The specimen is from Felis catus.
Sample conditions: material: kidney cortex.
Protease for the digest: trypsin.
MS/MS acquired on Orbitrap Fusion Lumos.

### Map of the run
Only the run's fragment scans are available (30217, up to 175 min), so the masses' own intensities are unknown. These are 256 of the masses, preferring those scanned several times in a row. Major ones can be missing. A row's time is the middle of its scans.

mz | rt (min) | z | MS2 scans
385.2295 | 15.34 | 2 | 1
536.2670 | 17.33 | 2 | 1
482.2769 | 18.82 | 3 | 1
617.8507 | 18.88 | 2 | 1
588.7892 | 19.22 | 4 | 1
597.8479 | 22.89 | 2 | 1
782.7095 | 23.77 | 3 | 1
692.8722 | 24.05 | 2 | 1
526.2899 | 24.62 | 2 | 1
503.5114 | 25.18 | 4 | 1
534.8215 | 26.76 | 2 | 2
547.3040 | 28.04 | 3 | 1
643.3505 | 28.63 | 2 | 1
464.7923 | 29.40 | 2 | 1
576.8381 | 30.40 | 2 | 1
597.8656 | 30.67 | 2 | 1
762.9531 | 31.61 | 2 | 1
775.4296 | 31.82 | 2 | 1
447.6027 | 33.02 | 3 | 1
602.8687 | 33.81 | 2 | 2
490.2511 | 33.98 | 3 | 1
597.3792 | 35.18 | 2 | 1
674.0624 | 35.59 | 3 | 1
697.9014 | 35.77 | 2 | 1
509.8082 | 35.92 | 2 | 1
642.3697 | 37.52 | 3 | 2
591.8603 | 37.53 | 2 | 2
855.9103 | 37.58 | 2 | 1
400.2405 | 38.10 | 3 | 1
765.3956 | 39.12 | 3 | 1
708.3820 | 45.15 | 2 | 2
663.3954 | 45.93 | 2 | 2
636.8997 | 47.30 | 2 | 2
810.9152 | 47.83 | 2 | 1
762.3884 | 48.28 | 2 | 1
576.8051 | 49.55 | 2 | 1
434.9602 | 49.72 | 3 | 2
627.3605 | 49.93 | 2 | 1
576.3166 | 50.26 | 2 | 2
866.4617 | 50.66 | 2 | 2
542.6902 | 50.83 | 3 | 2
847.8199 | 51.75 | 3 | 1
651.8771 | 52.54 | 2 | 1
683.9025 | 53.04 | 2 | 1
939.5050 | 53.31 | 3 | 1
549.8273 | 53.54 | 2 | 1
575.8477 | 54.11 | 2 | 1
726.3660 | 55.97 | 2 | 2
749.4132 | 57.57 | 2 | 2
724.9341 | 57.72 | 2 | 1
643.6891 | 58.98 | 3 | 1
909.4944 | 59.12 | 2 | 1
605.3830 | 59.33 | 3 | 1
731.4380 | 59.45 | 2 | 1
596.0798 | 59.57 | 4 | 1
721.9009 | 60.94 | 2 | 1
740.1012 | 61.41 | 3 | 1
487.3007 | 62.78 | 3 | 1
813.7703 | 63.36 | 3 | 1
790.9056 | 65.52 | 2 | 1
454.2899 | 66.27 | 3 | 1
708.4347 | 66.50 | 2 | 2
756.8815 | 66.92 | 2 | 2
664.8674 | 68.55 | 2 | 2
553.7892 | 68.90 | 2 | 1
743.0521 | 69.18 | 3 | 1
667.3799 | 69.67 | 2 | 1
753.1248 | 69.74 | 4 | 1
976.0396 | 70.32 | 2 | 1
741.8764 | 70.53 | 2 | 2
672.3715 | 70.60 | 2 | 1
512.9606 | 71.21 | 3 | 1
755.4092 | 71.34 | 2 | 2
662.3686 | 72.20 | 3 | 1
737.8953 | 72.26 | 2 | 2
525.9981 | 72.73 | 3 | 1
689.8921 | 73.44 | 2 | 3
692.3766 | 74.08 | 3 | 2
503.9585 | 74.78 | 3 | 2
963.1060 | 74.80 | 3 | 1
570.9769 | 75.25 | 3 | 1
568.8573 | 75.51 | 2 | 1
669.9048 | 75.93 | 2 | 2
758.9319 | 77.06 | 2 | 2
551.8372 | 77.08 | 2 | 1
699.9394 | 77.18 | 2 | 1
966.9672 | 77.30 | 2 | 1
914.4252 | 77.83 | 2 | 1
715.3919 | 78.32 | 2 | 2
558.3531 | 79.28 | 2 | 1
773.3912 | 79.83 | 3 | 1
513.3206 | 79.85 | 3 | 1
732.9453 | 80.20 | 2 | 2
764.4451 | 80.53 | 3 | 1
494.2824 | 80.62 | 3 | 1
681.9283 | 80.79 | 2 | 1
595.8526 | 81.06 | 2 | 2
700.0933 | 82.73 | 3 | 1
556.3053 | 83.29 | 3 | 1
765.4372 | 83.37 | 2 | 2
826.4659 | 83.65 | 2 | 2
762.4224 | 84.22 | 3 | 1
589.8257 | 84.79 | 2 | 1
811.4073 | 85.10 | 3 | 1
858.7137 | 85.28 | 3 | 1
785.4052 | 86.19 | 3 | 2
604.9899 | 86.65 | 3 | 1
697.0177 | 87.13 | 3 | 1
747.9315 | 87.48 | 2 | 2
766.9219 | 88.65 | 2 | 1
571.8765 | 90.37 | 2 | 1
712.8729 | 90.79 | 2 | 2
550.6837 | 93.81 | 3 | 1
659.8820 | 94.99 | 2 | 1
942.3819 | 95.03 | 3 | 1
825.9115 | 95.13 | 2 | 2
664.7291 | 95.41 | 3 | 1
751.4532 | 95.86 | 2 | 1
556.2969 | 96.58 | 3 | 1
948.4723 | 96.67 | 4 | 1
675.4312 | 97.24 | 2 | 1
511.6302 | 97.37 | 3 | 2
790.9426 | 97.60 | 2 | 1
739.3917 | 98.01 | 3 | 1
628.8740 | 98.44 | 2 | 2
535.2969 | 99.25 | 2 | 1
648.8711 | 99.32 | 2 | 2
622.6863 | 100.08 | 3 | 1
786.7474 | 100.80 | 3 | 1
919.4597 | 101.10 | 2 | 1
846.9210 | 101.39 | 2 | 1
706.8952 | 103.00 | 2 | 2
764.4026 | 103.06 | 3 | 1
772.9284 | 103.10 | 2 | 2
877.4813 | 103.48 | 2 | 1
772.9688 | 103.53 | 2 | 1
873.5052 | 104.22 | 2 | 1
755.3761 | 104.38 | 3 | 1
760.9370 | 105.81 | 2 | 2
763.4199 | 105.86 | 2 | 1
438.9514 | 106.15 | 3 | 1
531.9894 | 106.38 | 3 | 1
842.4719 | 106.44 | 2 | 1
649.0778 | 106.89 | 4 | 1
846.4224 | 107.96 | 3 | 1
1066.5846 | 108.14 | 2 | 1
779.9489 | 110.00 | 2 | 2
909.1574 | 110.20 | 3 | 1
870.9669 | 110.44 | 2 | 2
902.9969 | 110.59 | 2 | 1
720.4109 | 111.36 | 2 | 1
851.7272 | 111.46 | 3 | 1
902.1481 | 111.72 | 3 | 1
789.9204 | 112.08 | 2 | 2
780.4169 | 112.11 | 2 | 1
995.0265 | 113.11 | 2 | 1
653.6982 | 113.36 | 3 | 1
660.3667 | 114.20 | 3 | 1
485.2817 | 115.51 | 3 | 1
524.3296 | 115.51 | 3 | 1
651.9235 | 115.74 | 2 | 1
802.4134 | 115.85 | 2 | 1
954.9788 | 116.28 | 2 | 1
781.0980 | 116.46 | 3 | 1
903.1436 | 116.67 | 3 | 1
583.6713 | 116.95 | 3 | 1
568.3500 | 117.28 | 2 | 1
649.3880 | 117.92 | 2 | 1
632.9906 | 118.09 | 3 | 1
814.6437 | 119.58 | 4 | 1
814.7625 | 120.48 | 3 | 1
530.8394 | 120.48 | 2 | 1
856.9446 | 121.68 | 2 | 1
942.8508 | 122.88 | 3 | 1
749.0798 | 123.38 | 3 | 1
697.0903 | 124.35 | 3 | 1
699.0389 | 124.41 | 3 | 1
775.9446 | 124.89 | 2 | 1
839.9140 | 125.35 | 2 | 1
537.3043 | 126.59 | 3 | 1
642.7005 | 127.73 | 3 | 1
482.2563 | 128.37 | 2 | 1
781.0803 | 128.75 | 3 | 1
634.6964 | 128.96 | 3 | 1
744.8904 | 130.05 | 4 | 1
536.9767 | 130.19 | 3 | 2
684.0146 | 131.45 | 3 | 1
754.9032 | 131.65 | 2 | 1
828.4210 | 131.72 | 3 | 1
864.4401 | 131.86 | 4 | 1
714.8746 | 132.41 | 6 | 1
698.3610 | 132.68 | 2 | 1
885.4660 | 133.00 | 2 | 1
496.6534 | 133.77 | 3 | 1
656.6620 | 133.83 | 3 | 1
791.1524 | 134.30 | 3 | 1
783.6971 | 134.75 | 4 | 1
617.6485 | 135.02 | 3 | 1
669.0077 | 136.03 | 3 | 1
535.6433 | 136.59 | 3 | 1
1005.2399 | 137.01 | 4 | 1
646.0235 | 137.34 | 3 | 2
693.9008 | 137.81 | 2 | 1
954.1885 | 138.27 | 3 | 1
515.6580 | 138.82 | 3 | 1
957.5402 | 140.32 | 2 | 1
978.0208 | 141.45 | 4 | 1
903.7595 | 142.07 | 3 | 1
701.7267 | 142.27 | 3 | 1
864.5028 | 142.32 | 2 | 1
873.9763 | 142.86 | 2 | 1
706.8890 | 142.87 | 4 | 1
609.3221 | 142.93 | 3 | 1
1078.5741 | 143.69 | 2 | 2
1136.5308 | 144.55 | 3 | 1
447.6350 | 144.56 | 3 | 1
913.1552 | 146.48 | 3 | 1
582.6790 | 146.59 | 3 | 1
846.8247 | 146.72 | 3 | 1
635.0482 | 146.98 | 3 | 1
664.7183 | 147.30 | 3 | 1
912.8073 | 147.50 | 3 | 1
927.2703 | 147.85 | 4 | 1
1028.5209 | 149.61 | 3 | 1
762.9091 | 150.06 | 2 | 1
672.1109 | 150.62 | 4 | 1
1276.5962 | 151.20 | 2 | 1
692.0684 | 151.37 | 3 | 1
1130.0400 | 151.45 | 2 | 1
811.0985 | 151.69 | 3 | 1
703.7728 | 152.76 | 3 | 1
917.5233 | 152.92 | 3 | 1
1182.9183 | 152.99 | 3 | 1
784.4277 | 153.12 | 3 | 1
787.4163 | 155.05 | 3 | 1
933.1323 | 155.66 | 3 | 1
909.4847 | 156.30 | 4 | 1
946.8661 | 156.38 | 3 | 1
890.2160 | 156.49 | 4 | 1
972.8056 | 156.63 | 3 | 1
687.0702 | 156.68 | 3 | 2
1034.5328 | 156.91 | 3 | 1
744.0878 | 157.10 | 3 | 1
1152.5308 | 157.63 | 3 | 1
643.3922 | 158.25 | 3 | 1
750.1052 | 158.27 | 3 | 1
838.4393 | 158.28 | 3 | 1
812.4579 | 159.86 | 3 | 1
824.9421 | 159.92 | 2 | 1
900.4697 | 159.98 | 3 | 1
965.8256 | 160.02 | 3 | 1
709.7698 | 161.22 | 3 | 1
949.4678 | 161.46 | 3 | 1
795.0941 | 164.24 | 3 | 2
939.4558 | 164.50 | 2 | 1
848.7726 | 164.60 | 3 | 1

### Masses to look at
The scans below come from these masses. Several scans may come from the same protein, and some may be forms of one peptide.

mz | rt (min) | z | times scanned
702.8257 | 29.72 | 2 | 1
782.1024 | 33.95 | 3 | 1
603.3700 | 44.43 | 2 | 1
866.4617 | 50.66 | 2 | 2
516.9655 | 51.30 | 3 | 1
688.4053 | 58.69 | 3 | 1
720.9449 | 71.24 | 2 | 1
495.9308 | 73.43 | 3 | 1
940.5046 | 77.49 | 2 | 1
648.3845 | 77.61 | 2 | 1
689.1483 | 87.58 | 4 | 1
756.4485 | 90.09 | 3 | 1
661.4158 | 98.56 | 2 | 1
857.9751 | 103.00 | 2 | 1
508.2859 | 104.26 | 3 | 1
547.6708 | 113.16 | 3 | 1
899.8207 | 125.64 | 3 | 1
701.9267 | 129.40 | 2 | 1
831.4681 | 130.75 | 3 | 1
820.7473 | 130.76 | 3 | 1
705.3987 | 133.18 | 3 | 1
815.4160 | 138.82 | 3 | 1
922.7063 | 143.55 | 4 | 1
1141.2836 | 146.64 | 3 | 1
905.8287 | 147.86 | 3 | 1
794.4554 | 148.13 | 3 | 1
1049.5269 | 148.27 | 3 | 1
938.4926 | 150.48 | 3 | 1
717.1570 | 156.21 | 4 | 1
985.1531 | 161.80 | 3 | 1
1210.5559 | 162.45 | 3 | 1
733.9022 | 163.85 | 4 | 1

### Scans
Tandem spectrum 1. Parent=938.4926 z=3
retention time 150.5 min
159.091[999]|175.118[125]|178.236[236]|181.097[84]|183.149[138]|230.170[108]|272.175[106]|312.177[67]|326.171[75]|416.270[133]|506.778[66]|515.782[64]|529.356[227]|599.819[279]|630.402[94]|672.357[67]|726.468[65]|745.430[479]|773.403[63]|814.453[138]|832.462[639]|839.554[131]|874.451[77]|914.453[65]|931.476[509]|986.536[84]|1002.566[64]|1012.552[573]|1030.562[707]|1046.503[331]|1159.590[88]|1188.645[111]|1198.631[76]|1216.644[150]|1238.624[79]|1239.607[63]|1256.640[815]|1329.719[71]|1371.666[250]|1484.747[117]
Top hit: (+229.16)-SVLTDSPTWIIDPIDGTTNFVHR
Posterior probability: 0.99
Next best: -
Peak identities: imm(W) (159.091) | y(1) (175.118) | intact tag (230.170) | y(2) (312.177) | int(IDP) (326.171) | b(2) (416.270) | b(3) (529.356) | b(4) (630.402) | y(5) (672.357) | b(5) (745.430) | y(6) (773.403) | b(6)-H2O (814.453) | b(6) (832.462) | y(7) (874.451) | y(8)-NH3 (914.453) | y(8) (931.476) | a(8) (1002.566) | b(8)-H2O (1012.552) | b(8) (1030.562) | y(9) (1046.503) | y(10) (1159.590) | a(9) (1188.645) | b(9)-H2O (1198.631) | b(9) (1216.644) | y(11)-H2O (1238.624) | y(11)-NH3 (1239.607) | y(11) (1256.640) | b(10) (1329.719) | y(12) (1371.666) | y(13) (1484.747)

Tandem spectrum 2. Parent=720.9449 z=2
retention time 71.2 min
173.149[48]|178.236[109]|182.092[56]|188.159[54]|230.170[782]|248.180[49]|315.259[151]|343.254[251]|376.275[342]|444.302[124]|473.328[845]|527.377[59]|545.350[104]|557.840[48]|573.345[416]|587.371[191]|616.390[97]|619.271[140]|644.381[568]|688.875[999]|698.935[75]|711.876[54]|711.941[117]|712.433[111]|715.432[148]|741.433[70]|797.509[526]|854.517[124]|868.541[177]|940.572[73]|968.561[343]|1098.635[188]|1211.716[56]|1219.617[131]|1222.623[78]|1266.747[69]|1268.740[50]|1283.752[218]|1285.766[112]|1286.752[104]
Top hit: (+229.16)-LTEAPLNPK(+229.16)
Posterior probability: 0.99
Next best: -
Peak identities: intact tag (230.170) | a(1) (315.259) | b(1) (343.254) | y(1) (376.275) | b(2) (444.302) | y(2) (473.328) | a(3) (545.350) | b(3) (573.345) | y(3) (587.371) | a(4) (616.390) | b(4) (644.381) | parent-H2O(2+) (711.941) | parent-NH3(2+) (712.433) | b(5) (741.433) | y(5) (797.509) | b(6) (854.517) | y(6) (868.541) | a(7) (940.572) | b(7) (968.561) | y(8) (1098.635)

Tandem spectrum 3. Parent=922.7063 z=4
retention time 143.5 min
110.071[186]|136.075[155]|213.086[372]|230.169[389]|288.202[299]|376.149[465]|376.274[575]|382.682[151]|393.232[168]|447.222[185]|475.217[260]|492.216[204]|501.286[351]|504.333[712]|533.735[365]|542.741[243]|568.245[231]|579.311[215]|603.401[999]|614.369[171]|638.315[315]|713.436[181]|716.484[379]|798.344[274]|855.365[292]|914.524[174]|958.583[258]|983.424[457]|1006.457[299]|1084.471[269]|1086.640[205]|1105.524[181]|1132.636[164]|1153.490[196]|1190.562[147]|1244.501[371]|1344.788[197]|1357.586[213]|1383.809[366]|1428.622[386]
Top hit: (+229.16)-YMNC(+57.02)GQTC(+57.02)IAPDYVLC(+57.02)EPSLQNQIVQK(+229.16)
Posterior probability: 0.99
Next best: -
Peak identities: imm(Y) (136.075) | int(PD) (213.086) | intact tag (230.169) | int(PDY) (376.149) | y(1) (376.274) | b(1) (393.232) | int(PDYV) (475.217) | y(2) (504.333) | y(3) (603.401) | b(3) (638.315) | y(4) (716.484) | b(4) (798.344) | b(5) (855.365) | y(6) (958.583) | b(6) (983.424) | b(7) (1084.471) | y(7) (1086.640) | b(8) (1244.501) | b(9) (1357.586) | y(10) (1383.809) | b(10) (1428.622)

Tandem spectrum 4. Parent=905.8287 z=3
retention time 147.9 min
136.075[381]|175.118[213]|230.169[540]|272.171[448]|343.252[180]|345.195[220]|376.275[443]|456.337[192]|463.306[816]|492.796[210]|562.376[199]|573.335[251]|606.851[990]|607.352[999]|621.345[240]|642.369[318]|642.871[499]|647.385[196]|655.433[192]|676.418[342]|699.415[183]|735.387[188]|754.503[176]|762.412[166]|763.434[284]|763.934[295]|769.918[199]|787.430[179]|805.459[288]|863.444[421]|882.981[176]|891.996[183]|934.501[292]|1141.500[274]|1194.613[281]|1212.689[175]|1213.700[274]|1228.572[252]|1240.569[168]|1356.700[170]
Top hit: (+229.16)-RTPMGIVLDALEQQEENVSK(+229.16)
Posterior probability: 0.99
Next best: -
Peak identities: intact tag (230.169) | y(1) (376.275) | y(2) (463.306) | b(7)(2+) (492.796) | y(3) (562.376) | b(9)(2+) (606.851) | b(9)(2+) 13C (607.352) | b(10)(2+) (642.369) | b(10)(2+) 13C (642.871) | y(4) (676.418) | b(12)(2+) (763.434) | b(12)(2+) 13C (763.934) | y(5) (805.459) | b(14)-NH3(2+) (882.981) | y(6) (934.501) | b(9) (1212.689)

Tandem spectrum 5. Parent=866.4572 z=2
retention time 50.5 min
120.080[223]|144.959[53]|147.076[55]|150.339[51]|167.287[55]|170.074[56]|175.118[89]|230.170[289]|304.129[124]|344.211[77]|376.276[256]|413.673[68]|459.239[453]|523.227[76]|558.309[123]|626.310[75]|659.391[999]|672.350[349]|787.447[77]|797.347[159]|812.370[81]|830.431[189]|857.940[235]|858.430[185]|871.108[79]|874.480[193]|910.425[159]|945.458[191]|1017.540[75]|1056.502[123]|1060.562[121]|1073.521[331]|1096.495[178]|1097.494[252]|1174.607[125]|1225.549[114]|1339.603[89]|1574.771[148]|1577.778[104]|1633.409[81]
Top hit: (+229.16)-NDVNWSQPGEK(+229.16)
Posterior probability: 0.99
Next best: -
Peak identities: intact tag (230.170) | b(1) (344.211) | y(1) (376.276) | b(2) (459.239) | b(3) (558.309) | y(4) (659.391) | b(4) (672.350) | y(5) (787.447) | a(5) (830.431) | parent-NH3(2+) (857.940) | b(5) (858.430) | y(6) (874.480) | b(6) (945.458) | b(7)-NH3 (1056.502) | y(7) (1060.562) | b(7) (1073.521) | y(8) (1174.607) | b(10)-NH3 (1339.603)

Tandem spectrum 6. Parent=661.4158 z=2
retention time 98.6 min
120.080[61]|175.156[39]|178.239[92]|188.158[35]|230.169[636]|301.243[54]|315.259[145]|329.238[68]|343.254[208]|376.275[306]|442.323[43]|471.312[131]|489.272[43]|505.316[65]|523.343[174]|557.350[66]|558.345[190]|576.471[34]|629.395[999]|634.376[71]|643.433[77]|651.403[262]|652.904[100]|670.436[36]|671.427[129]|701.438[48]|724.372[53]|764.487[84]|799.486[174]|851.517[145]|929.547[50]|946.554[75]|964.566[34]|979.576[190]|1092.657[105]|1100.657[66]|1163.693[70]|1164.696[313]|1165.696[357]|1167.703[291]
Top hit: (+229.16)-LQSIQFK(+229.16)
Posterior probability: 0.99
Next best: -
Peak identities: imm(F) (120.080) | intact tag (230.169) | a(1) (315.259) | b(1) (343.254) | y(1) (376.275) | b(2) (471.312) | y(2) (523.343) | b(3) (558.345) | y(3)-NH3 (634.376) | a(4) (643.433) | y(3) (651.403) | parent-NH3(2+) (652.904) | b(4) (671.427) | y(4) (764.487) | b(5) (799.486) | y(5) (851.517) | b(6) (946.554) | y(6) (979.576)

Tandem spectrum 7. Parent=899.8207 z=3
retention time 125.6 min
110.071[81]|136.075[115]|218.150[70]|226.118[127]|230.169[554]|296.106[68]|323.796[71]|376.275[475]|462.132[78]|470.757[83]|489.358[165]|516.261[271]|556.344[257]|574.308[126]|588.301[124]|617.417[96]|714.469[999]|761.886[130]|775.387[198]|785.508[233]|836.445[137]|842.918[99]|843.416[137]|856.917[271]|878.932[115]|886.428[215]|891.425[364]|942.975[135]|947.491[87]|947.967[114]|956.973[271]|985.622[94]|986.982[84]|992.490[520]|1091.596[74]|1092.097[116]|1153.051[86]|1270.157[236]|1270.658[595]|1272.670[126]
Top hit: (+229.16)-GNDQVRFELTC(+57.02)YSLAPQIK(+229.16)
Posterior probability: 0.99
Next best: -
Peak identities: imm(Y) (136.075) | int(PQ) (226.118) | intact tag (230.169) | y(1) (376.275) | y(2) (489.358) | b(3) (516.261) | b(8)(2+) (588.301) | y(3) (617.417) | y(4) (714.469) | b(11)(2+) (775.387) | y(5) (785.508) | b(12)(2+) (856.917) | b(13)-H2O(2+) (891.425) | b(14)-H2O(2+) (947.967) | b(14)(2+) (956.973) | y(7) (985.622) | b(15)(2+) (992.490) | y(16)(2+) (1091.596) | y(16)(2+) 13C (1092.097)

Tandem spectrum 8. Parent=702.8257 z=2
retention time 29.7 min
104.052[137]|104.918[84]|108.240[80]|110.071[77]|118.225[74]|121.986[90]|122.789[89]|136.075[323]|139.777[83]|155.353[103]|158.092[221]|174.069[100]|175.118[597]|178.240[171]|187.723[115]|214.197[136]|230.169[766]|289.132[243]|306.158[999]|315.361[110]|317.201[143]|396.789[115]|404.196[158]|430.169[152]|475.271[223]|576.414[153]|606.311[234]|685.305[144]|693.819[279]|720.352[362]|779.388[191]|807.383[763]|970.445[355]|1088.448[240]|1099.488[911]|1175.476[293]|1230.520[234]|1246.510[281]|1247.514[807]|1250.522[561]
Top hit: (+229.16)-SGTMNSYEMR
Posterior probability: 0.99
Next best: -
Peak identities: imm(M) (104.052) | imm(Y) (136.075) | y(1)-NH3 (158.092) | y(1) (175.118) | intact tag (230.169) | y(2)-NH3 (289.132) | y(2) (306.158) | b(1) (317.201) | b(3) (475.271) | b(4) (606.311) | parent-H2O(2+) (693.819) | b(5) (720.352) | a(6) (779.388) | b(6) (807.383) | b(7) (970.445) | y(9) (1088.448) | b(8) (1099.488) | b(9) (1230.520)

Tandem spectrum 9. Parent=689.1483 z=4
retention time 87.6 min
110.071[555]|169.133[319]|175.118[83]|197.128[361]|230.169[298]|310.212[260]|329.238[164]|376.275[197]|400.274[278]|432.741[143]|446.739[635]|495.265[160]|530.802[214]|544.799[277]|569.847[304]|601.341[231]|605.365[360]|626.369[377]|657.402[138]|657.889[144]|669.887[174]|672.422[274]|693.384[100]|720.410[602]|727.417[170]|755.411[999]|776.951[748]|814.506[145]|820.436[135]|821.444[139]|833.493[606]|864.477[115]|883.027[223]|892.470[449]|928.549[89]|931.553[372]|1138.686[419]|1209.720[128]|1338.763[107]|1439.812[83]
Top hit: (+229.16)-VAPEEHPVLLTEAPLNPK(+229.16)ANR
Posterior probability: 0.99
Next best: -
Peak identities: imm(H) (110.071) | int(PV-CO) (169.133) | y(1) (175.118) | int(PV) (197.128) | intact tag (230.169) | int(PVL) (310.212) | b(1) (329.238) | b(2) (400.274) | b(6)(2+) (446.739) | b(7)(2+) (495.265) | b(8)(2+) (544.799) | y(8)(2+) (569.847) | b(9)(2+) (601.341) | y(9)(2+) (605.365) | b(4) (626.369) | y(10)(2+) (669.887) | y(11)(2+) (720.410) | a(5) (727.417) | b(5) (755.411) | y(12)(2+) (776.951) | y(5) (814.506) | y(13)(2+) (833.493) | a(6) (864.477) | y(14)(2+) (883.027) | b(6) (892.470) | y(6) (928.549) | y(15)(2+) (931.553) | y(8) (1138.686) | y(9) (1209.720) | y(10) (1338.763) | y(11) (1439.812)

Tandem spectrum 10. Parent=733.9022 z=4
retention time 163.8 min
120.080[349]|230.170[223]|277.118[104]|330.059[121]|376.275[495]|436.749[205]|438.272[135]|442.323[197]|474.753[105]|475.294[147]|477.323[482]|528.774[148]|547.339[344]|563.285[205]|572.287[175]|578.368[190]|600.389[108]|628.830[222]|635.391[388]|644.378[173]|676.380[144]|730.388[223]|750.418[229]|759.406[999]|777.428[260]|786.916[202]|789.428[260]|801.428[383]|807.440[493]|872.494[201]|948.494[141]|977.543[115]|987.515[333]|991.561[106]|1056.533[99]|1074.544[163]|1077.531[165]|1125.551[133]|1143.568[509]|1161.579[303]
Top hit: (+229.16)-LVSDDLDSSLANLVGNLGIGN(+0.98)GTTK(+229.16)
Posterior probability: 0.99
Next best: -
Peak identities: intact tag (230.170) | y(1) (376.275) | b(2) (442.323) | y(2) (477.323) | y(3) (578.368) | y(4) (635.391) | b(4) (644.378) | y(5) (750.418) | b(5) (759.406) | y(6)-H2O (789.428) | y(6) (807.440) | b(6) (872.494) | y(8) (977.543) | b(7) (987.515) | b(8)-H2O (1056.533) | b(8) (1074.544) | b(9)-H2O (1143.568) | b(9) (1161.579)

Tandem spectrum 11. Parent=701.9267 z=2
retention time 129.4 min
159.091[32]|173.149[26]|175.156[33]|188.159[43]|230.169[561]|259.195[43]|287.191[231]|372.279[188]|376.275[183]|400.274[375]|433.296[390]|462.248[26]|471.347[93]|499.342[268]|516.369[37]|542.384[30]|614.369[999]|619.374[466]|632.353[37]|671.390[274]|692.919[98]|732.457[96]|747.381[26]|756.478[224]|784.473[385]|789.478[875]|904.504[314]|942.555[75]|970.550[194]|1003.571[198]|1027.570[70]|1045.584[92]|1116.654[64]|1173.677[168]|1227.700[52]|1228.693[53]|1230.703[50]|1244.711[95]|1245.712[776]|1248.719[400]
Top hit: (+229.16)-GDIVYIHK(+229.16)
Posterior probability: 0.50
Next best: (+229.16)-GIDVYIHK(+229.16) [0.20]; none of these [0.30]
Peak identities (best match): intact tag (230.169) | a(1) (259.195) | b(1) (287.191) | y(1) (376.275) | b(4) (614.369) | parent-H2O(2+) (692.919) | y(4) (789.478) | b(7) (1027.570) | y(7) (1116.654)

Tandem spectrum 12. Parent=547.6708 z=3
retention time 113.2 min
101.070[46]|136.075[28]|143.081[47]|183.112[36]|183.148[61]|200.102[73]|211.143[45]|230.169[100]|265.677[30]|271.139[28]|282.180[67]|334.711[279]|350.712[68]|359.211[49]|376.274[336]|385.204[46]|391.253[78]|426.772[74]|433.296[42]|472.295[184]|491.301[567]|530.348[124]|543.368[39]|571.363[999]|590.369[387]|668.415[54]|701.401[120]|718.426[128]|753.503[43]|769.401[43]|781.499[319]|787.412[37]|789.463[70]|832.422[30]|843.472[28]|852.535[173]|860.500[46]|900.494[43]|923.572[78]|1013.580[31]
Top hit: (+229.16)-ELVPIAAQVDK(+229.16)
Posterior probability: 0.99
Next best: -
Peak identities: imm(Q) (101.070) | int(AA) (143.081) | int(PI-CO) (183.148) | int(AQ) (200.102) | int(PI) (211.143) | intact tag (230.169) | int(AAQ) (271.139) | int(PIA) (282.180) | y(4)-H2O(2+) (350.712) | b(1) (359.211) | y(1) (376.274) | b(2) (472.295) | y(2) (491.301) | a(3) (543.368) | b(3) (571.363) | y(3) (590.369) | b(4) (668.415) | y(4)-NH3 (701.401) | y(4) (718.426) | a(5) (753.503) | b(5) (781.499) | y(5) (789.463) | y(6)-NH3 (843.472) | b(6) (852.535) | y(6) (860.500) | b(7) (923.572)
Likely co-fragmented peptide: (+229.16)-QDVQSLLVPGK(+229.16), 3+, precursor 548.00. Ions: y(2) (433.296) | y(3) (530.348) | b(5) (787.412) | b(6) (900.494) | b(7) (1013.580)

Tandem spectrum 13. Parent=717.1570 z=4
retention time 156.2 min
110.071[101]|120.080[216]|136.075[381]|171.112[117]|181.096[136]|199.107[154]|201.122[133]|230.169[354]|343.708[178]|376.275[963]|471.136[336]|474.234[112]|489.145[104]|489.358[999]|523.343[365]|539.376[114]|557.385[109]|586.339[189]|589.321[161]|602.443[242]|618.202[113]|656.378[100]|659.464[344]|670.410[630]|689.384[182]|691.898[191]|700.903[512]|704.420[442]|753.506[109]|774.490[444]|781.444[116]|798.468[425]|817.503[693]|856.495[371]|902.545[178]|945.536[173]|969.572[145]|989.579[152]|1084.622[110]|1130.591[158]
Top hit: (+229.16)-IITM(+15.99)LPTSINAIEAYSGAN(+0.98)GILK(+229.16)
Posterior probability: 0.90
Next best: -
Peak identities: imm(Y) (136.075) | int(GI) (171.112) | int(PT-H2O) (181.096) | int(PT) (199.107) | int(SI) (201.122) | intact tag (230.169) | y(1) (376.275) | y(2) (489.358) | b(3)-H2O (539.376) | b(3) (557.385) | y(3) (602.443) | y(4) (659.464) | b(4) (704.420) | b(5)-CH4SO (753.506) | y(5) (774.490) | b(5) (817.503) | y(7) (902.545) | y(8) (989.579) | b(8)-H2O (1084.622)

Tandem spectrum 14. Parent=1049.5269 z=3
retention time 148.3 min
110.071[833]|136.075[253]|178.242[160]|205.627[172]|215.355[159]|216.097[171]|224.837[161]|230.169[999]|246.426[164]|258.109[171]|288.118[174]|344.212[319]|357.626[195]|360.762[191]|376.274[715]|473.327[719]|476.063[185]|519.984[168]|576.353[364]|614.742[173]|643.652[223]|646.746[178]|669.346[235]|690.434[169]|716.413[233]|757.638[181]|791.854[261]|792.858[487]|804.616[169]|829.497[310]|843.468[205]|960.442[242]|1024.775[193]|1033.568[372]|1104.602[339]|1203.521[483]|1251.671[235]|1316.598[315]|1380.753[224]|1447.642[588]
Top hit: (+229.16)-NPWSMDENLMHISYEAGILENPK(+229.16)
Posterior probability: 0.90
Next best: -
Peak identities: imm(H) (110.071) | imm(Y) (136.075) | intact tag (230.169) | int(EAG) (258.109) | b(1) (344.212) | y(1) (376.274) | y(2) (473.327) | y(4) (716.413) | b(11)(2+) (792.858) | y(5) (829.497) | b(6) (960.442) | b(8) (1203.521) | b(9) (1316.598) | b(10) (1447.642)

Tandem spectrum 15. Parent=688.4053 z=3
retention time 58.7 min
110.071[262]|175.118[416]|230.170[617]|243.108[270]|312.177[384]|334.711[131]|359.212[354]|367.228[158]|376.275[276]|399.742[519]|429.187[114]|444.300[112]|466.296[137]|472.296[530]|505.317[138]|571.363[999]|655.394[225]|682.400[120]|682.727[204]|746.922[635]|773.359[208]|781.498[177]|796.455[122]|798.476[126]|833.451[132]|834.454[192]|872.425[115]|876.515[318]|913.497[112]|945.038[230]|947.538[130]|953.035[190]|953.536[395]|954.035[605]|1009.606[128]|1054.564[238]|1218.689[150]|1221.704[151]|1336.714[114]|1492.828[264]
Compared with scan 12, the neutral mass is about 422.20 Da heavier. Recurring here: that scan's b(1), b(2), b(3) and b(5). Shifted by that mass: scan 12's y(1) to 798.476 (y(4) here), y(2) to 913.497 (y(5) here).
Top hit: (+229.16)-ELVPIAAQVDK(+229.16)EHR
Posterior probability: 0.99
Next best: -
Peak identities: imm(H) (110.071) | y(1) (175.118) | intact tag (230.170) | y(2) (312.177) | b(1) (359.212) | y(4)(2+) (399.742) | a(2) (444.300) | b(2) (472.296) | b(3) (571.363) | parent-H2O(3+) (682.400) | parent-NH3(3+) (682.727) | y(11)(2+) (746.922) | b(5) (781.498) | y(12)(2+) (796.455) | y(4) (798.476) | b(12)(2+) (876.515) | y(5) (913.497) | b(13)(2+) (945.038) | y(11) (1492.828)

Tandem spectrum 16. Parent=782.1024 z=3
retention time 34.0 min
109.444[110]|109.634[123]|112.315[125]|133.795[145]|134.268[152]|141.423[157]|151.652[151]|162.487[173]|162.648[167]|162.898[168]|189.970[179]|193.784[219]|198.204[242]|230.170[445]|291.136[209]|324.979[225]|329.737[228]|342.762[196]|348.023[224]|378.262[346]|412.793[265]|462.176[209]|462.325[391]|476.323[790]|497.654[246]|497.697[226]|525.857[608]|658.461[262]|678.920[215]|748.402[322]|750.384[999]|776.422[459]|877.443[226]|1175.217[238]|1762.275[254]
Top hit: (+229.16)-K(+229.16)APPVVSDNTEDEQK(+229.16)
Posterior probability: 0.90
Next best: -
Peak identities: intact tag (230.170) | b(2)(2+) (329.737) | b(3)(2+) (378.262) | b(5)(2+) (476.323) | b(6)(2+) (525.857) | b(2) (658.461) | y(4) (748.402) | parent-NH3(3+) (776.422) | y(5) (877.443)

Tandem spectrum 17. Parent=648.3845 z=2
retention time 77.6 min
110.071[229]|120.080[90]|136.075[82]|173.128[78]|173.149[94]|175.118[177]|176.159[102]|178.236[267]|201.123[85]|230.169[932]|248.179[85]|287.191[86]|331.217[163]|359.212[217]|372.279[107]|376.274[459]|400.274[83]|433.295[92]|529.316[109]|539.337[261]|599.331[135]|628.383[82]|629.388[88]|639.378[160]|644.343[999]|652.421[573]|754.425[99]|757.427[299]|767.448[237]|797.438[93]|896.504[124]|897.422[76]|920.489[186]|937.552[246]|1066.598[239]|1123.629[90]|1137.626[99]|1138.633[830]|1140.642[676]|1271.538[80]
Top hit: (+229.16)-EGLDIYK(+229.16)
Posterior probability: 0.99
Next best: -
Peak identities: imm(Y) (136.075) | intact tag (230.169) | a(1) (331.217) | b(1) (359.212) | y(1) (376.274) | b(3) (529.316) | y(2) (539.337) | parent-H2O(2+) (639.378) | b(4) (644.343) | y(3) (652.421) | b(5) (757.427) | y(4) (767.448) | b(6) (920.489) | y(6) (937.552)

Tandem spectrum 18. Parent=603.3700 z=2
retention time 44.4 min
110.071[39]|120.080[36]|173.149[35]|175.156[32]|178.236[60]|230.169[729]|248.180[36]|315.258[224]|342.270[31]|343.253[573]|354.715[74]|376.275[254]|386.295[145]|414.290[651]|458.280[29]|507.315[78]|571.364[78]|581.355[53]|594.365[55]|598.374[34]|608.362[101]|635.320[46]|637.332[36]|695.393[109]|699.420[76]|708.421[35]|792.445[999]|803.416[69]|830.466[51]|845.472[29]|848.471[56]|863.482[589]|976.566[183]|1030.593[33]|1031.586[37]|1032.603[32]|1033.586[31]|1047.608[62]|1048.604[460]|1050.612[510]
Top hit: (+229.16)-LAPSTMK(+229.16)
Posterior probability: 0.99
Next best: -
Peak identities: intact tag (230.169) | a(1) (315.258) | b(1) (343.253) | y(1) (376.275) | a(2) (386.295) | b(2) (414.290) | y(2) (507.315) | parent-H2O(2+) (594.365) | b(4) (598.374) | y(3) (608.362) | y(4) (695.393) | b(5) (699.420) | y(5) (792.445) | b(6) (830.466) | y(6)-H2O (845.472) | y(6) (863.482)

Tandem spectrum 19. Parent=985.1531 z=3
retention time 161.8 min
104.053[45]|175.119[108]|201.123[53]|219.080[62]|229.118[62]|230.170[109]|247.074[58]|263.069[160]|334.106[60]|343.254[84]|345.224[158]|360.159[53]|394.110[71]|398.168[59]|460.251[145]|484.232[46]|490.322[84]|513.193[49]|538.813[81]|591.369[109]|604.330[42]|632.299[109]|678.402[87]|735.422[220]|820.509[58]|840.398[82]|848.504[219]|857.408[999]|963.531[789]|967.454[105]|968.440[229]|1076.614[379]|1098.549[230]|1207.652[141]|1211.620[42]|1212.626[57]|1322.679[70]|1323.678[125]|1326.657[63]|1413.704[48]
Top hit: (+229.16)-LFTSGIDLMDM(+15.99)ASDILQPQGDDVAR
Posterior probability: 0.99
Next best: -
Peak identities: imm(M) (104.053) | y(1) (175.119) | int(ID-CO) (201.123) | int(M(+15.99)A) (219.080) | int(ID) (229.118) | intact tag (230.170) | int(MD) (247.074) | int(DM(+15.99)) (263.069) | int(DM(+15.99)A) (334.106) | b(1) (343.254) | y(3) (345.224) | int(DLM) (360.159) | int(MDM(+15.99)) (394.110) | int(PQGD) (398.168) | y(4) (460.251) | y(9)-H2O(2+) (484.232) | b(2) (490.322) | int(PQGDD) (513.193) | b(3) (591.369) | y(6) (632.299) | b(4) (678.402) | b(5) (735.422) | a(6) (820.509) | b(6) (848.504) | y(8) (857.408) | b(7) (963.531) | y(9)-H2O (967.454) | y(9)-NH3 (968.440) | b(8) (1076.614) | y(10) (1098.549) | b(9) (1207.652) | b(10) (1322.679) | y(12) (1326.657) | y(13) (1413.704)

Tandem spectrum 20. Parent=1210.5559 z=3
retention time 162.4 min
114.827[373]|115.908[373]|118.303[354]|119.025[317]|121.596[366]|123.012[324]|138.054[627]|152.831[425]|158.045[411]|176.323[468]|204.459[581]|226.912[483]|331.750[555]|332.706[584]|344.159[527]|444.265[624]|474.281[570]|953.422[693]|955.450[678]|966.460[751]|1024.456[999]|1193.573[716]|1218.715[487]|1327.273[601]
Top hit: (+229.16)-VN(+0.98)GC(+57.02)YEALSGGATTEGFEDFTGGIAEWYELR
Posterior probability: 0.60
Next best: none of these [0.40]
Peak identities: b(2) (444.265) | b(6) (953.422) | y(7) (966.460) | b(7) (1024.456) | y(10) (1193.573)

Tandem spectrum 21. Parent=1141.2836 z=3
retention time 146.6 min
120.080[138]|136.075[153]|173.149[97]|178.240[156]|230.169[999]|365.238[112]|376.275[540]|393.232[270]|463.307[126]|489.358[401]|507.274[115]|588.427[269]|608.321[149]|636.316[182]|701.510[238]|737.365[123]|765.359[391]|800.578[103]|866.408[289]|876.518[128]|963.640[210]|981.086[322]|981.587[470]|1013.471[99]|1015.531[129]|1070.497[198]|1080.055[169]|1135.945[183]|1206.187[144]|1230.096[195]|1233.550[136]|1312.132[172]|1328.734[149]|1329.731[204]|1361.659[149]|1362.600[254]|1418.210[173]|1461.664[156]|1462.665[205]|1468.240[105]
Top hit: (+229.16)-YNEETFGYEVPIK(+229.16)EEGDYVLVLK(+229.16)
Posterior probability: 0.99
Next best: -
Peak identities: imm(F) (120.080) | imm(Y) (136.075) | intact tag (230.169) | a(1) (365.238) | y(1) (376.275) | b(1) (393.232) | y(2) (489.358) | b(2) (507.274) | y(3) (588.427) | a(3) (608.321) | b(3) (636.316) | y(4) (701.510) | a(4) (737.365) | b(4) (765.359) | y(5) (800.578) | b(5) (866.408) | y(6) (963.640) | y(13)(2+) (981.086) | y(13)(2+) 13C (981.587) | b(6) (1013.471) | b(7) (1070.497) | b(17)(2+) (1230.096) | b(8) (1233.550) | b(9) (1362.600) | b(10) (1461.664) | b(10) 13C (1462.665)

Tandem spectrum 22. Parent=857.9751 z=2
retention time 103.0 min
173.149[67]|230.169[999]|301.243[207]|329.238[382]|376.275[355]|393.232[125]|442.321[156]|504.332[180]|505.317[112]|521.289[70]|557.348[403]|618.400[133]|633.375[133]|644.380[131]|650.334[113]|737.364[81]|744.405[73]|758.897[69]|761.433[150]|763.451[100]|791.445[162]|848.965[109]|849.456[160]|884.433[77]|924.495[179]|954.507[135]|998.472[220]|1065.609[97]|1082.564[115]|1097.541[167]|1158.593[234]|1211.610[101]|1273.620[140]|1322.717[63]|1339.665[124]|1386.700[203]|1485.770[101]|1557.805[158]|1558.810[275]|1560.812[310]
Top hit: (+229.16)-YQESFNVIEK(+229.16)
Posterior probability: 0.99
Next best: -
Peak identities: intact tag (230.169) | y(1) (376.275) | b(1) (393.232) | y(2) (505.317) | b(2) (521.289) | y(3) (618.400) | b(3) (650.334) | b(4) (737.364) | parent-H2O(2+) (848.965) | parent-NH3(2+) (849.456) | b(5) (884.433) | b(6) (998.472) | y(7) (1065.609) | b(7) (1097.541) | y(9) (1322.717) | b(9) (1339.665)

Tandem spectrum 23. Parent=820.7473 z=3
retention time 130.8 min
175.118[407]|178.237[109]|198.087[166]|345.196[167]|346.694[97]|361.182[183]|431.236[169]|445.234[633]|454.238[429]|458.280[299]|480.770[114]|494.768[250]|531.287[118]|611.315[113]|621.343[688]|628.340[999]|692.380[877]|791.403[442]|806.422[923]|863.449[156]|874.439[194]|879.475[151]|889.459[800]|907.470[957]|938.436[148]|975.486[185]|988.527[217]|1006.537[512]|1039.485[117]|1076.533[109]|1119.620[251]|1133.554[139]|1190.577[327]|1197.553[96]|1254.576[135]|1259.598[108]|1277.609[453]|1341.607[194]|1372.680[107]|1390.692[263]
Top hit: (+229.16)-DLYANTVLSGGTTM(+15.99)YPGIADR
Posterior probability: 0.99
Next best: -
Peak identities: y(1) (175.118) | b(1) (345.196) | y(3) (361.182) | b(2) (458.280) | y(5) (531.287) | y(6)-NH3 (611.315) | b(3) (621.343) | y(6) (628.340) | b(4) (692.380) | y(7) (791.403) | b(5) (806.422) | y(8)-CH4SO (874.439) | a(6) (879.475) | b(6)-H2O (889.459) | b(6) (907.470) | y(8) (938.436) | y(9)-CH4SO (975.486) | b(7)-H2O (988.527) | b(7) (1006.537) | y(9) (1039.485) | y(10)-CH4SO (1076.533) | b(8) (1119.620) | y(11)-CH4SO (1133.554) | y(12)-CH4SO (1190.577) | y(11) (1197.553) | y(12) (1254.576) | y(13)-CH4SO (1277.609) | y(13) (1341.607) | y(14)-CH4SO (1390.692)

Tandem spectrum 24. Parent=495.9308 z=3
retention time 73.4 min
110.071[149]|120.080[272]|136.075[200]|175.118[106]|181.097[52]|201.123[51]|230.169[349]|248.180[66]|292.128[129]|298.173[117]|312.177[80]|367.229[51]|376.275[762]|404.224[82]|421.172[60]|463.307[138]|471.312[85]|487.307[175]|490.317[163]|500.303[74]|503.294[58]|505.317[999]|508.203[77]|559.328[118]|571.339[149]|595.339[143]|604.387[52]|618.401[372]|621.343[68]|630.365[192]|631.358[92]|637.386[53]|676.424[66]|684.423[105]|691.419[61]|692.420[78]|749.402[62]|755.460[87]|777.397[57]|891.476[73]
Against scan 22, this peptide measures about 229.17 Da lighter. The peaks in common include scan 22's y(1), y(2) and y(3). Moved by the same mass: scan 22's b(2) to 292.128, b(3) to 421.172, b(4) to 508.203.
Top hit: YQESFNVIEK(+229.16)
Posterior probability: 0.99
Next best: -
Peak identities: imm(F) (120.080) | imm(Y) (136.075) | intact tag (230.169) | b(2) (292.128) | y(1) (376.275) | b(3) (421.172) | y(2)-H2O (487.307) | y(2) (505.317) | b(4) (508.203) | y(3) (618.401)

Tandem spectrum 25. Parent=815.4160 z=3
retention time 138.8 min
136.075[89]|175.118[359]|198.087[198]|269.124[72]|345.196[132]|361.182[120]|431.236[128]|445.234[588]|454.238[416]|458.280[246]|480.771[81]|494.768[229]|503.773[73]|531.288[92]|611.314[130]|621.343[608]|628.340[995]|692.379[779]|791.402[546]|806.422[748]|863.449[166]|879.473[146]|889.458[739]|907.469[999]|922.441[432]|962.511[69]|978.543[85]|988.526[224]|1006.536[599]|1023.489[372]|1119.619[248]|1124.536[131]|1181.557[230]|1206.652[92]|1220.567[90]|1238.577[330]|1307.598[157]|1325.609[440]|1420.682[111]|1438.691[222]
Compared with scan 23, the neutral mass is about 15.99 Da lighter. The peaks in common include that scan's b(6), b(7), b(8), y(1), y(3), y(5), y(6) and y(7). Shifted by that mass: scan 23's y(8) to 922.441, y(9) to 1023.489, y(11) to 1181.557, y(12) to 1238.577, y(13) to 1325.609.
Top hit: (+229.16)-DLYANTVLSGGTTMYPGIADR
Posterior probability: 0.99
Next best: -
Peak identities: imm(Y) (136.075) | y(1) (175.118) | b(1) (345.196) | y(3) (361.182) | b(2) (458.280) | y(5) (531.288) | y(6)-NH3 (611.314) | b(3) (621.343) | y(6) (628.340) | b(4) (692.379) | y(7) (791.402) | b(5) (806.422) | a(6) (879.473) | b(6)-H2O (889.458) | b(6) (907.469) | y(8) (922.441) | a(7) (978.543) | b(7)-H2O (988.526) | b(7) (1006.536) | y(9) (1023.489) | b(8) (1119.619) | y(10) (1124.536) | y(11) (1181.557) | b(9) (1206.652) | y(12)-H2O (1220.567) | y(12) (1238.577) | y(13)-H2O (1307.598) | y(13) (1325.609) | y(14)-H2O (1420.682) | y(14) (1438.691)

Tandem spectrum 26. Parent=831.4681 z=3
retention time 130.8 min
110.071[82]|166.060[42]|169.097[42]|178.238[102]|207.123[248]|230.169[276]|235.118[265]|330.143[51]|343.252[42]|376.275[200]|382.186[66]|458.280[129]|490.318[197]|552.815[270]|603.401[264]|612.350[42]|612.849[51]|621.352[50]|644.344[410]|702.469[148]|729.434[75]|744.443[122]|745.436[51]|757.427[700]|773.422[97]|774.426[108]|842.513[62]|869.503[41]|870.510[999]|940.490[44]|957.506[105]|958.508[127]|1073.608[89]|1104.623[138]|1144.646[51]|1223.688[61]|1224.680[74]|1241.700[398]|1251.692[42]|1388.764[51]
Top hit: (+229.16)-LDGEIIPHFPANQEVLNK(+229.16)
Posterior probability: 0.99
Next best: -
Peak identities: imm(H) (110.071) | int(PA) (169.097) | int(PH-CO) (207.123) | intact tag (230.169) | int(PH) (235.118) | b(1) (343.252) | y(1) (376.275) | int(PHF) (382.186) | b(2) (458.280) | y(2) (490.318) | b(8)(2+) (552.815) | y(3) (603.401) | y(9)-H2O(2+) (612.350) | y(9)-H2O(2+) 13C (612.849) | y(9)(2+) (621.352) | b(4) (644.344) | y(4) (702.469) | a(5) (729.434) | b(5) (757.427) | a(6) (842.513) | b(6) (870.510) | y(7) (1073.608) | b(8) (1104.623) | y(8) (1144.646) | y(9)-H2O (1223.688) | y(9)-NH3 (1224.680) | y(9) (1241.700) | b(9) (1251.692) | y(10) (1388.764)

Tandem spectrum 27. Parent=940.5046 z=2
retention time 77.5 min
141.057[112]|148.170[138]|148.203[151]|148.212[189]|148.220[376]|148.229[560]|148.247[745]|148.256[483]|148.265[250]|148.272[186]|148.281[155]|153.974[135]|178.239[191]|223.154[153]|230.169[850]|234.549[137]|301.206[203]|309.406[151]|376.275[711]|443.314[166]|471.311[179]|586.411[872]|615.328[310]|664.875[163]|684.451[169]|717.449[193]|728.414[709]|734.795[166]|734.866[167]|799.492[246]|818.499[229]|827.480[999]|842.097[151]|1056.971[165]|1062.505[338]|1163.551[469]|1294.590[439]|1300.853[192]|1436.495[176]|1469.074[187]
Top hit: (+229.16)-AGLNC(+57.02)STETMPIK(+229.16)
Posterior probability: 0.99
Next best: -
Peak identities: intact tag (230.169) | b(1) (301.206) | y(1) (376.275) | a(3) (443.314) | b(3) (471.311) | y(3) (586.411) | y(4) (717.449) | y(5) (818.499) | b(8) (1062.505) | b(9) (1163.551) | b(10) (1294.590)

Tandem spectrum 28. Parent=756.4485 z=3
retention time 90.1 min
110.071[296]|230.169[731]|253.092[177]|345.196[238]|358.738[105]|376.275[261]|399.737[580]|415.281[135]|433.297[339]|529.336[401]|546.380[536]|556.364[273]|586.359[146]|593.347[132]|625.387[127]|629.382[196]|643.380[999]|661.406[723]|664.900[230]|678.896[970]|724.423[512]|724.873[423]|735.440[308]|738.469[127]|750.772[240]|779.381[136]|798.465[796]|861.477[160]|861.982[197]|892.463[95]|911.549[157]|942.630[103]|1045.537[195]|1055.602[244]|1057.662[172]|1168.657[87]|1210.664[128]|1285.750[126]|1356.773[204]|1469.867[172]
Top hit: (+229.16)-K(+229.16)ELLDNNAIHDLGK(+229.16)
Posterior probability: 0.99
Next best: -
Peak identities: imm(H) (110.071) | intact tag (230.169) | int(HD) (253.092) | b(2)(2+) (358.738) | y(1) (376.275) | y(5)(2+) (399.737) | b(3)(2+) (415.281) | y(2) (433.297) | b(5)(2+) (529.336) | y(3) (546.380) | b(6)(2+) (586.359) | b(7)(2+) (643.380) | y(4) (661.406) | b(8)(2+) (678.896) | b(9)(2+) (735.440) | parent-NH3(3+) (750.772) | y(5) (798.465) | b(11)(2+) (861.477) | b(11)(2+) 13C (861.982) | y(6) (911.549) | b(4) (942.630) | b(5) (1057.662) | y(9) (1210.664) | b(7) (1285.750) | b(8) (1356.773) | b(9) (1469.867)

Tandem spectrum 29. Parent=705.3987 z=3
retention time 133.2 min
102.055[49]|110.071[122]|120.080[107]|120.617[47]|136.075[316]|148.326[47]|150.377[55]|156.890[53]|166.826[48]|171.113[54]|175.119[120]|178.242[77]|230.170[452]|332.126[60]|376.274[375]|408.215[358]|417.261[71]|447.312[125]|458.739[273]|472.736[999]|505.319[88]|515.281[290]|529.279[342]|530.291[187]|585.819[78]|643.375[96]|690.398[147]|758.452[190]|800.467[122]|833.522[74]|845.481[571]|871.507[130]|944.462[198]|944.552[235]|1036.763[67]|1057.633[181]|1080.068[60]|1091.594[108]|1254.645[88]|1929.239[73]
Top hit: (+229.16)-YHIGDEILVSGGIGSLVR
Posterior probability: 0.99
Next best: -
Peak identities: imm(E) (102.055) | imm(H) (110.071) | imm(Y) (136.075) | int(IG) (171.113) | y(1) (175.119) | intact tag (230.170) | b(5)(2+) (408.215) | b(6)(2+) (472.736) | b(7)(2+) (529.279) | b(2) (530.291) | b(8)(2+) (585.819) | b(3) (643.375) | y(8) (758.452) | y(9) (845.481) | b(6) (944.462) | y(10) (944.552) | y(11) (1057.633)

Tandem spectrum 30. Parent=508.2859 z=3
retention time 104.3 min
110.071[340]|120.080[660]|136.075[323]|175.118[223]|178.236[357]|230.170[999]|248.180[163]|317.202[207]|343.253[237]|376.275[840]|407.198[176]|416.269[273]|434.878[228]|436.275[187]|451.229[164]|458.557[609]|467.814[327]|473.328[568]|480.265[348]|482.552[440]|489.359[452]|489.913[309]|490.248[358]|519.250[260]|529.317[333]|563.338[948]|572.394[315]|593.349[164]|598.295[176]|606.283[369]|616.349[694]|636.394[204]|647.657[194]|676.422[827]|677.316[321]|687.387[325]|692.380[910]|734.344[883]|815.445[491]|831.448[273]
Top hit: (+229.16)-SVFILGASGETGR
Posterior probability: 0.99
Next best: -
Peak identities: imm(F) (120.080) | y(1) (175.118) | intact tag (230.170) | b(1) (317.202) | b(2) (416.269) | y(5) (519.250) | b(3) (563.338) | y(6) (606.283) | b(4) (676.422) | y(7) (677.316) | y(8) (734.344)

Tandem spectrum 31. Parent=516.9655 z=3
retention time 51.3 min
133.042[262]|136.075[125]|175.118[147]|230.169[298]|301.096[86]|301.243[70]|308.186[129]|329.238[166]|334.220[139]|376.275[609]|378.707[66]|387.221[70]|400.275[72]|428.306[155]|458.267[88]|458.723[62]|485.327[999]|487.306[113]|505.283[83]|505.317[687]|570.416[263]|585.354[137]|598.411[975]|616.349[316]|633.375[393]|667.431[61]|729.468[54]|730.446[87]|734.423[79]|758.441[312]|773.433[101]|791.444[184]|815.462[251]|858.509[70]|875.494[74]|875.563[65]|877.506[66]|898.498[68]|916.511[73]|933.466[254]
Top hit: (+229.16)-VVGIC(+57.02)GTQEK(+229.16)
Posterior probability: 0.99
Next best: -
Peak identities: imm(C(cam)) (133.042) | intact tag (230.169) | a(1) (301.243) | y(3)-H2O(2+) (308.186) | b(1) (329.238) | y(1) (376.275) | y(5)-H2O(2+) (387.221) | b(2) (428.306) | b(3) (485.327) | y(2)-H2O (487.306) | y(2) (505.317) | a(4) (570.416) | b(4) (598.411) | y(3)-NH3 (616.349) | y(3) (633.375) | a(5) (730.446) | y(4) (734.423) | b(5) (758.441) | y(5)-H2O (773.433) | y(5) (791.444) | b(6) (815.462) | b(7)-H2O (898.498) | b(7) (916.511) | y(6)-H2O (933.466)

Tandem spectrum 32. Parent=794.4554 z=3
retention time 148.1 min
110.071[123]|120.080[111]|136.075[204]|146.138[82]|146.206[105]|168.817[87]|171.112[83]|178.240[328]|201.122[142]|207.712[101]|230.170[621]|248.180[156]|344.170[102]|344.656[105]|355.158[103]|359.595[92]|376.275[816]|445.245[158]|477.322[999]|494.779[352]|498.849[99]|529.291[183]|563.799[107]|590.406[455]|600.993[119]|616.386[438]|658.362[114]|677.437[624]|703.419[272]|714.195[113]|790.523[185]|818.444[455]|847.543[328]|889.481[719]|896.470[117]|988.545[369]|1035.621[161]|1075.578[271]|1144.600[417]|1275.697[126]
Top hit: (+229.16)-ATTLSN(+0.98)AVSSLASTGLSLTK(+229.16)
Posterior probability: 0.99
Next best: -
Peak identities: int(AV) (171.112) | int(LS) (201.122) | intact tag (230.170) | y(1) (376.275) | y(2) (477.322) | y(3) (590.406) | b(4) (616.386) | y(4) (677.437) | b(5) (703.419) | y(5) (790.523) | b(6) (818.444) | y(6) (847.543) | b(7) (889.481) | b(8) (988.545) | y(8) (1035.621) | b(9) (1075.578) | b(10)-H2O (1144.600) | b(11) (1275.697)

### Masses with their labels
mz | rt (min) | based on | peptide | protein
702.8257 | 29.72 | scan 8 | (+229.16)-SGTMNSYEMR | CAPN2
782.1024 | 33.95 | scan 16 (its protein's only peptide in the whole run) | (+229.16)-K(+229.16)APPVVSDNTEDEQK(+229.16) | PPP6R2 (rests on one peptide)
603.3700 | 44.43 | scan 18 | (+229.16)-LAPSTMK(+229.16) | ACTB
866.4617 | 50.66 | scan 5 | (+229.16)-NDVNWSQPGEK(+229.16) | PICALM
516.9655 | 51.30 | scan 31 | (+229.16)-VVGIC(+57.02)GTQEK(+229.16) | PTGR2
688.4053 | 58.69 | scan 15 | (+229.16)-ELVPIAAQVDK(+229.16)EHR | ACADS
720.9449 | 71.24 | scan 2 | (+229.16)-LTEAPLNPK(+229.16) | ACTB
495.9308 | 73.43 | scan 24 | YQESFNVIEK(+229.16) | ECH1
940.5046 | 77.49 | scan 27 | (+229.16)-AGLNC(+57.02)STETMPIK(+229.16) | EIF2S1
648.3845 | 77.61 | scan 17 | (+229.16)-EGLDIYK(+229.16) | PICALM
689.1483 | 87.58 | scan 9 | (+229.16)-VAPEEHPVLLTEAPLNPK(+229.16)ANR | ACTB
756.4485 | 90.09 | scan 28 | (+229.16)-K(+229.16)ELLDNNAIHDLGK(+229.16) | HTATIP2
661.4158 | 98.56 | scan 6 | (+229.16)-LQSIQFK(+229.16) | ACADS
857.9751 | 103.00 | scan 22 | (+229.16)-YQESFNVIEK(+229.16) | ECH1
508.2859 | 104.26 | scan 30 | (+229.16)-SVFILGASGETGR | HTATIP2
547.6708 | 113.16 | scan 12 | (+229.16)-ELVPIAAQVDK(+229.16) | ACADS
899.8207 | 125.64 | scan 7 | (+229.16)-GNDQVRFELTC(+57.02)YSLAPQIK(+229.16) | ASS1
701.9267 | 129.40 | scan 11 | (+229.16)-GDIVYIHK(+229.16) (only a guess) | SORBS3, if the peptide is right
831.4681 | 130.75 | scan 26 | (+229.16)-LDGEIIPHFPANQEVLNK(+229.16) | ADSS2
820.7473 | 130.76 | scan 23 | (+229.16)-DLYANTVLSGGTTM(+15.99)YPGIADR | ACTB
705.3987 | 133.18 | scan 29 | (+229.16)-YHIGDEILVSGGIGSLVR | TGFBI
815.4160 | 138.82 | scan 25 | (+229.16)-DLYANTVLSGGTTMYPGIADR | ACTB
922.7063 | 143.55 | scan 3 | (+229.16)-YMNC(+57.02)GQTC(+57.02)IAPDYVLC(+57.02)EPSLQNQIVQK(+229.16) | ALDH3A2
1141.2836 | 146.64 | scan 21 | (+229.16)-YNEETFGYEVPIK(+229.16)EEGDYVLVLK(+229.16) | MLEC
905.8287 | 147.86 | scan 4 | (+229.16)-RTPMGIVLDALEQQEENVSK(+229.16) | ARL6IP5
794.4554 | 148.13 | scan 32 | (+229.16)-ATTLSN(+0.98)AVSSLASTGLSLTK(+229.16) | PICALM
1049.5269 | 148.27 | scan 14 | (+229.16)-NPWSMDENLMHISYEAGILENPK(+229.16) | ASS1
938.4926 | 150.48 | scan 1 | (+229.16)-SVLTDSPTWIIDPIDGTTNFVHR | IMPA1
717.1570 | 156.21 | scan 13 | (+229.16)-IITM(+15.99)LPTSINAIEAYSGAN(+0.98)GILK(+229.16) | HIBADH
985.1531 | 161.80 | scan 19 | (+229.16)-LFTSGIDLMDM(+15.99)ASDILQPQGDDVAR | ECH1
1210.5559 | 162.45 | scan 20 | (+229.16)-VN(+0.98)GC(+57.02)YEALSGGATTEGFEDFTGGIAEWYELR (uncertain) | CAPN2, if the peptide is right
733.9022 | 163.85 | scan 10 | (+229.16)-LVSDDLDSSLANLVGNLGIGN(+0.98)GTTK(+229.16) | PICALM

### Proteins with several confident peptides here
- Scans 2, 9, 18, 23 and 25: 4 peptides of Actin, cytoplasmic 1 (ACTB, A0ABI7WIJ4). These scans cover residues 96-116, 292-312 and 320-326 of its 375 residues.
- Scans 5, 10, 17 and 32: 4 peptides of ENTH domain-containing protein (PICALM, A0ABI7YWW6). These scans cover residues 232-238, 299-318 and 535-570 of its 686 residues.
- Scans 6, 12 and 15: 3 peptides of short-chain acyl-CoA dehydrogenase (ACADS, A0ABI7YVR7). These scans cover residues 52-65 and 307-313 of its 412 residues.
- Scans 7 and 14: 2 peptides of argininosuccinate synthase (ASS1, A0ABI7Y4R5). These scans cover residues 173-191 and 228-250 of its 463 residues.
- Scans 19, 22 and 24: 2 peptides of Enoyl-CoA hydratase 1 (ECH1, A0ABI8AAK7). These scans cover residues 105-129 and 141-150 of its 320 residues.
- Scans 28 and 30: 2 peptides of Protein HTATIP2 (HTATIP2, A0ABI7Z7N9). These scans cover residues 70-82 and 272-285 of its 292 residues.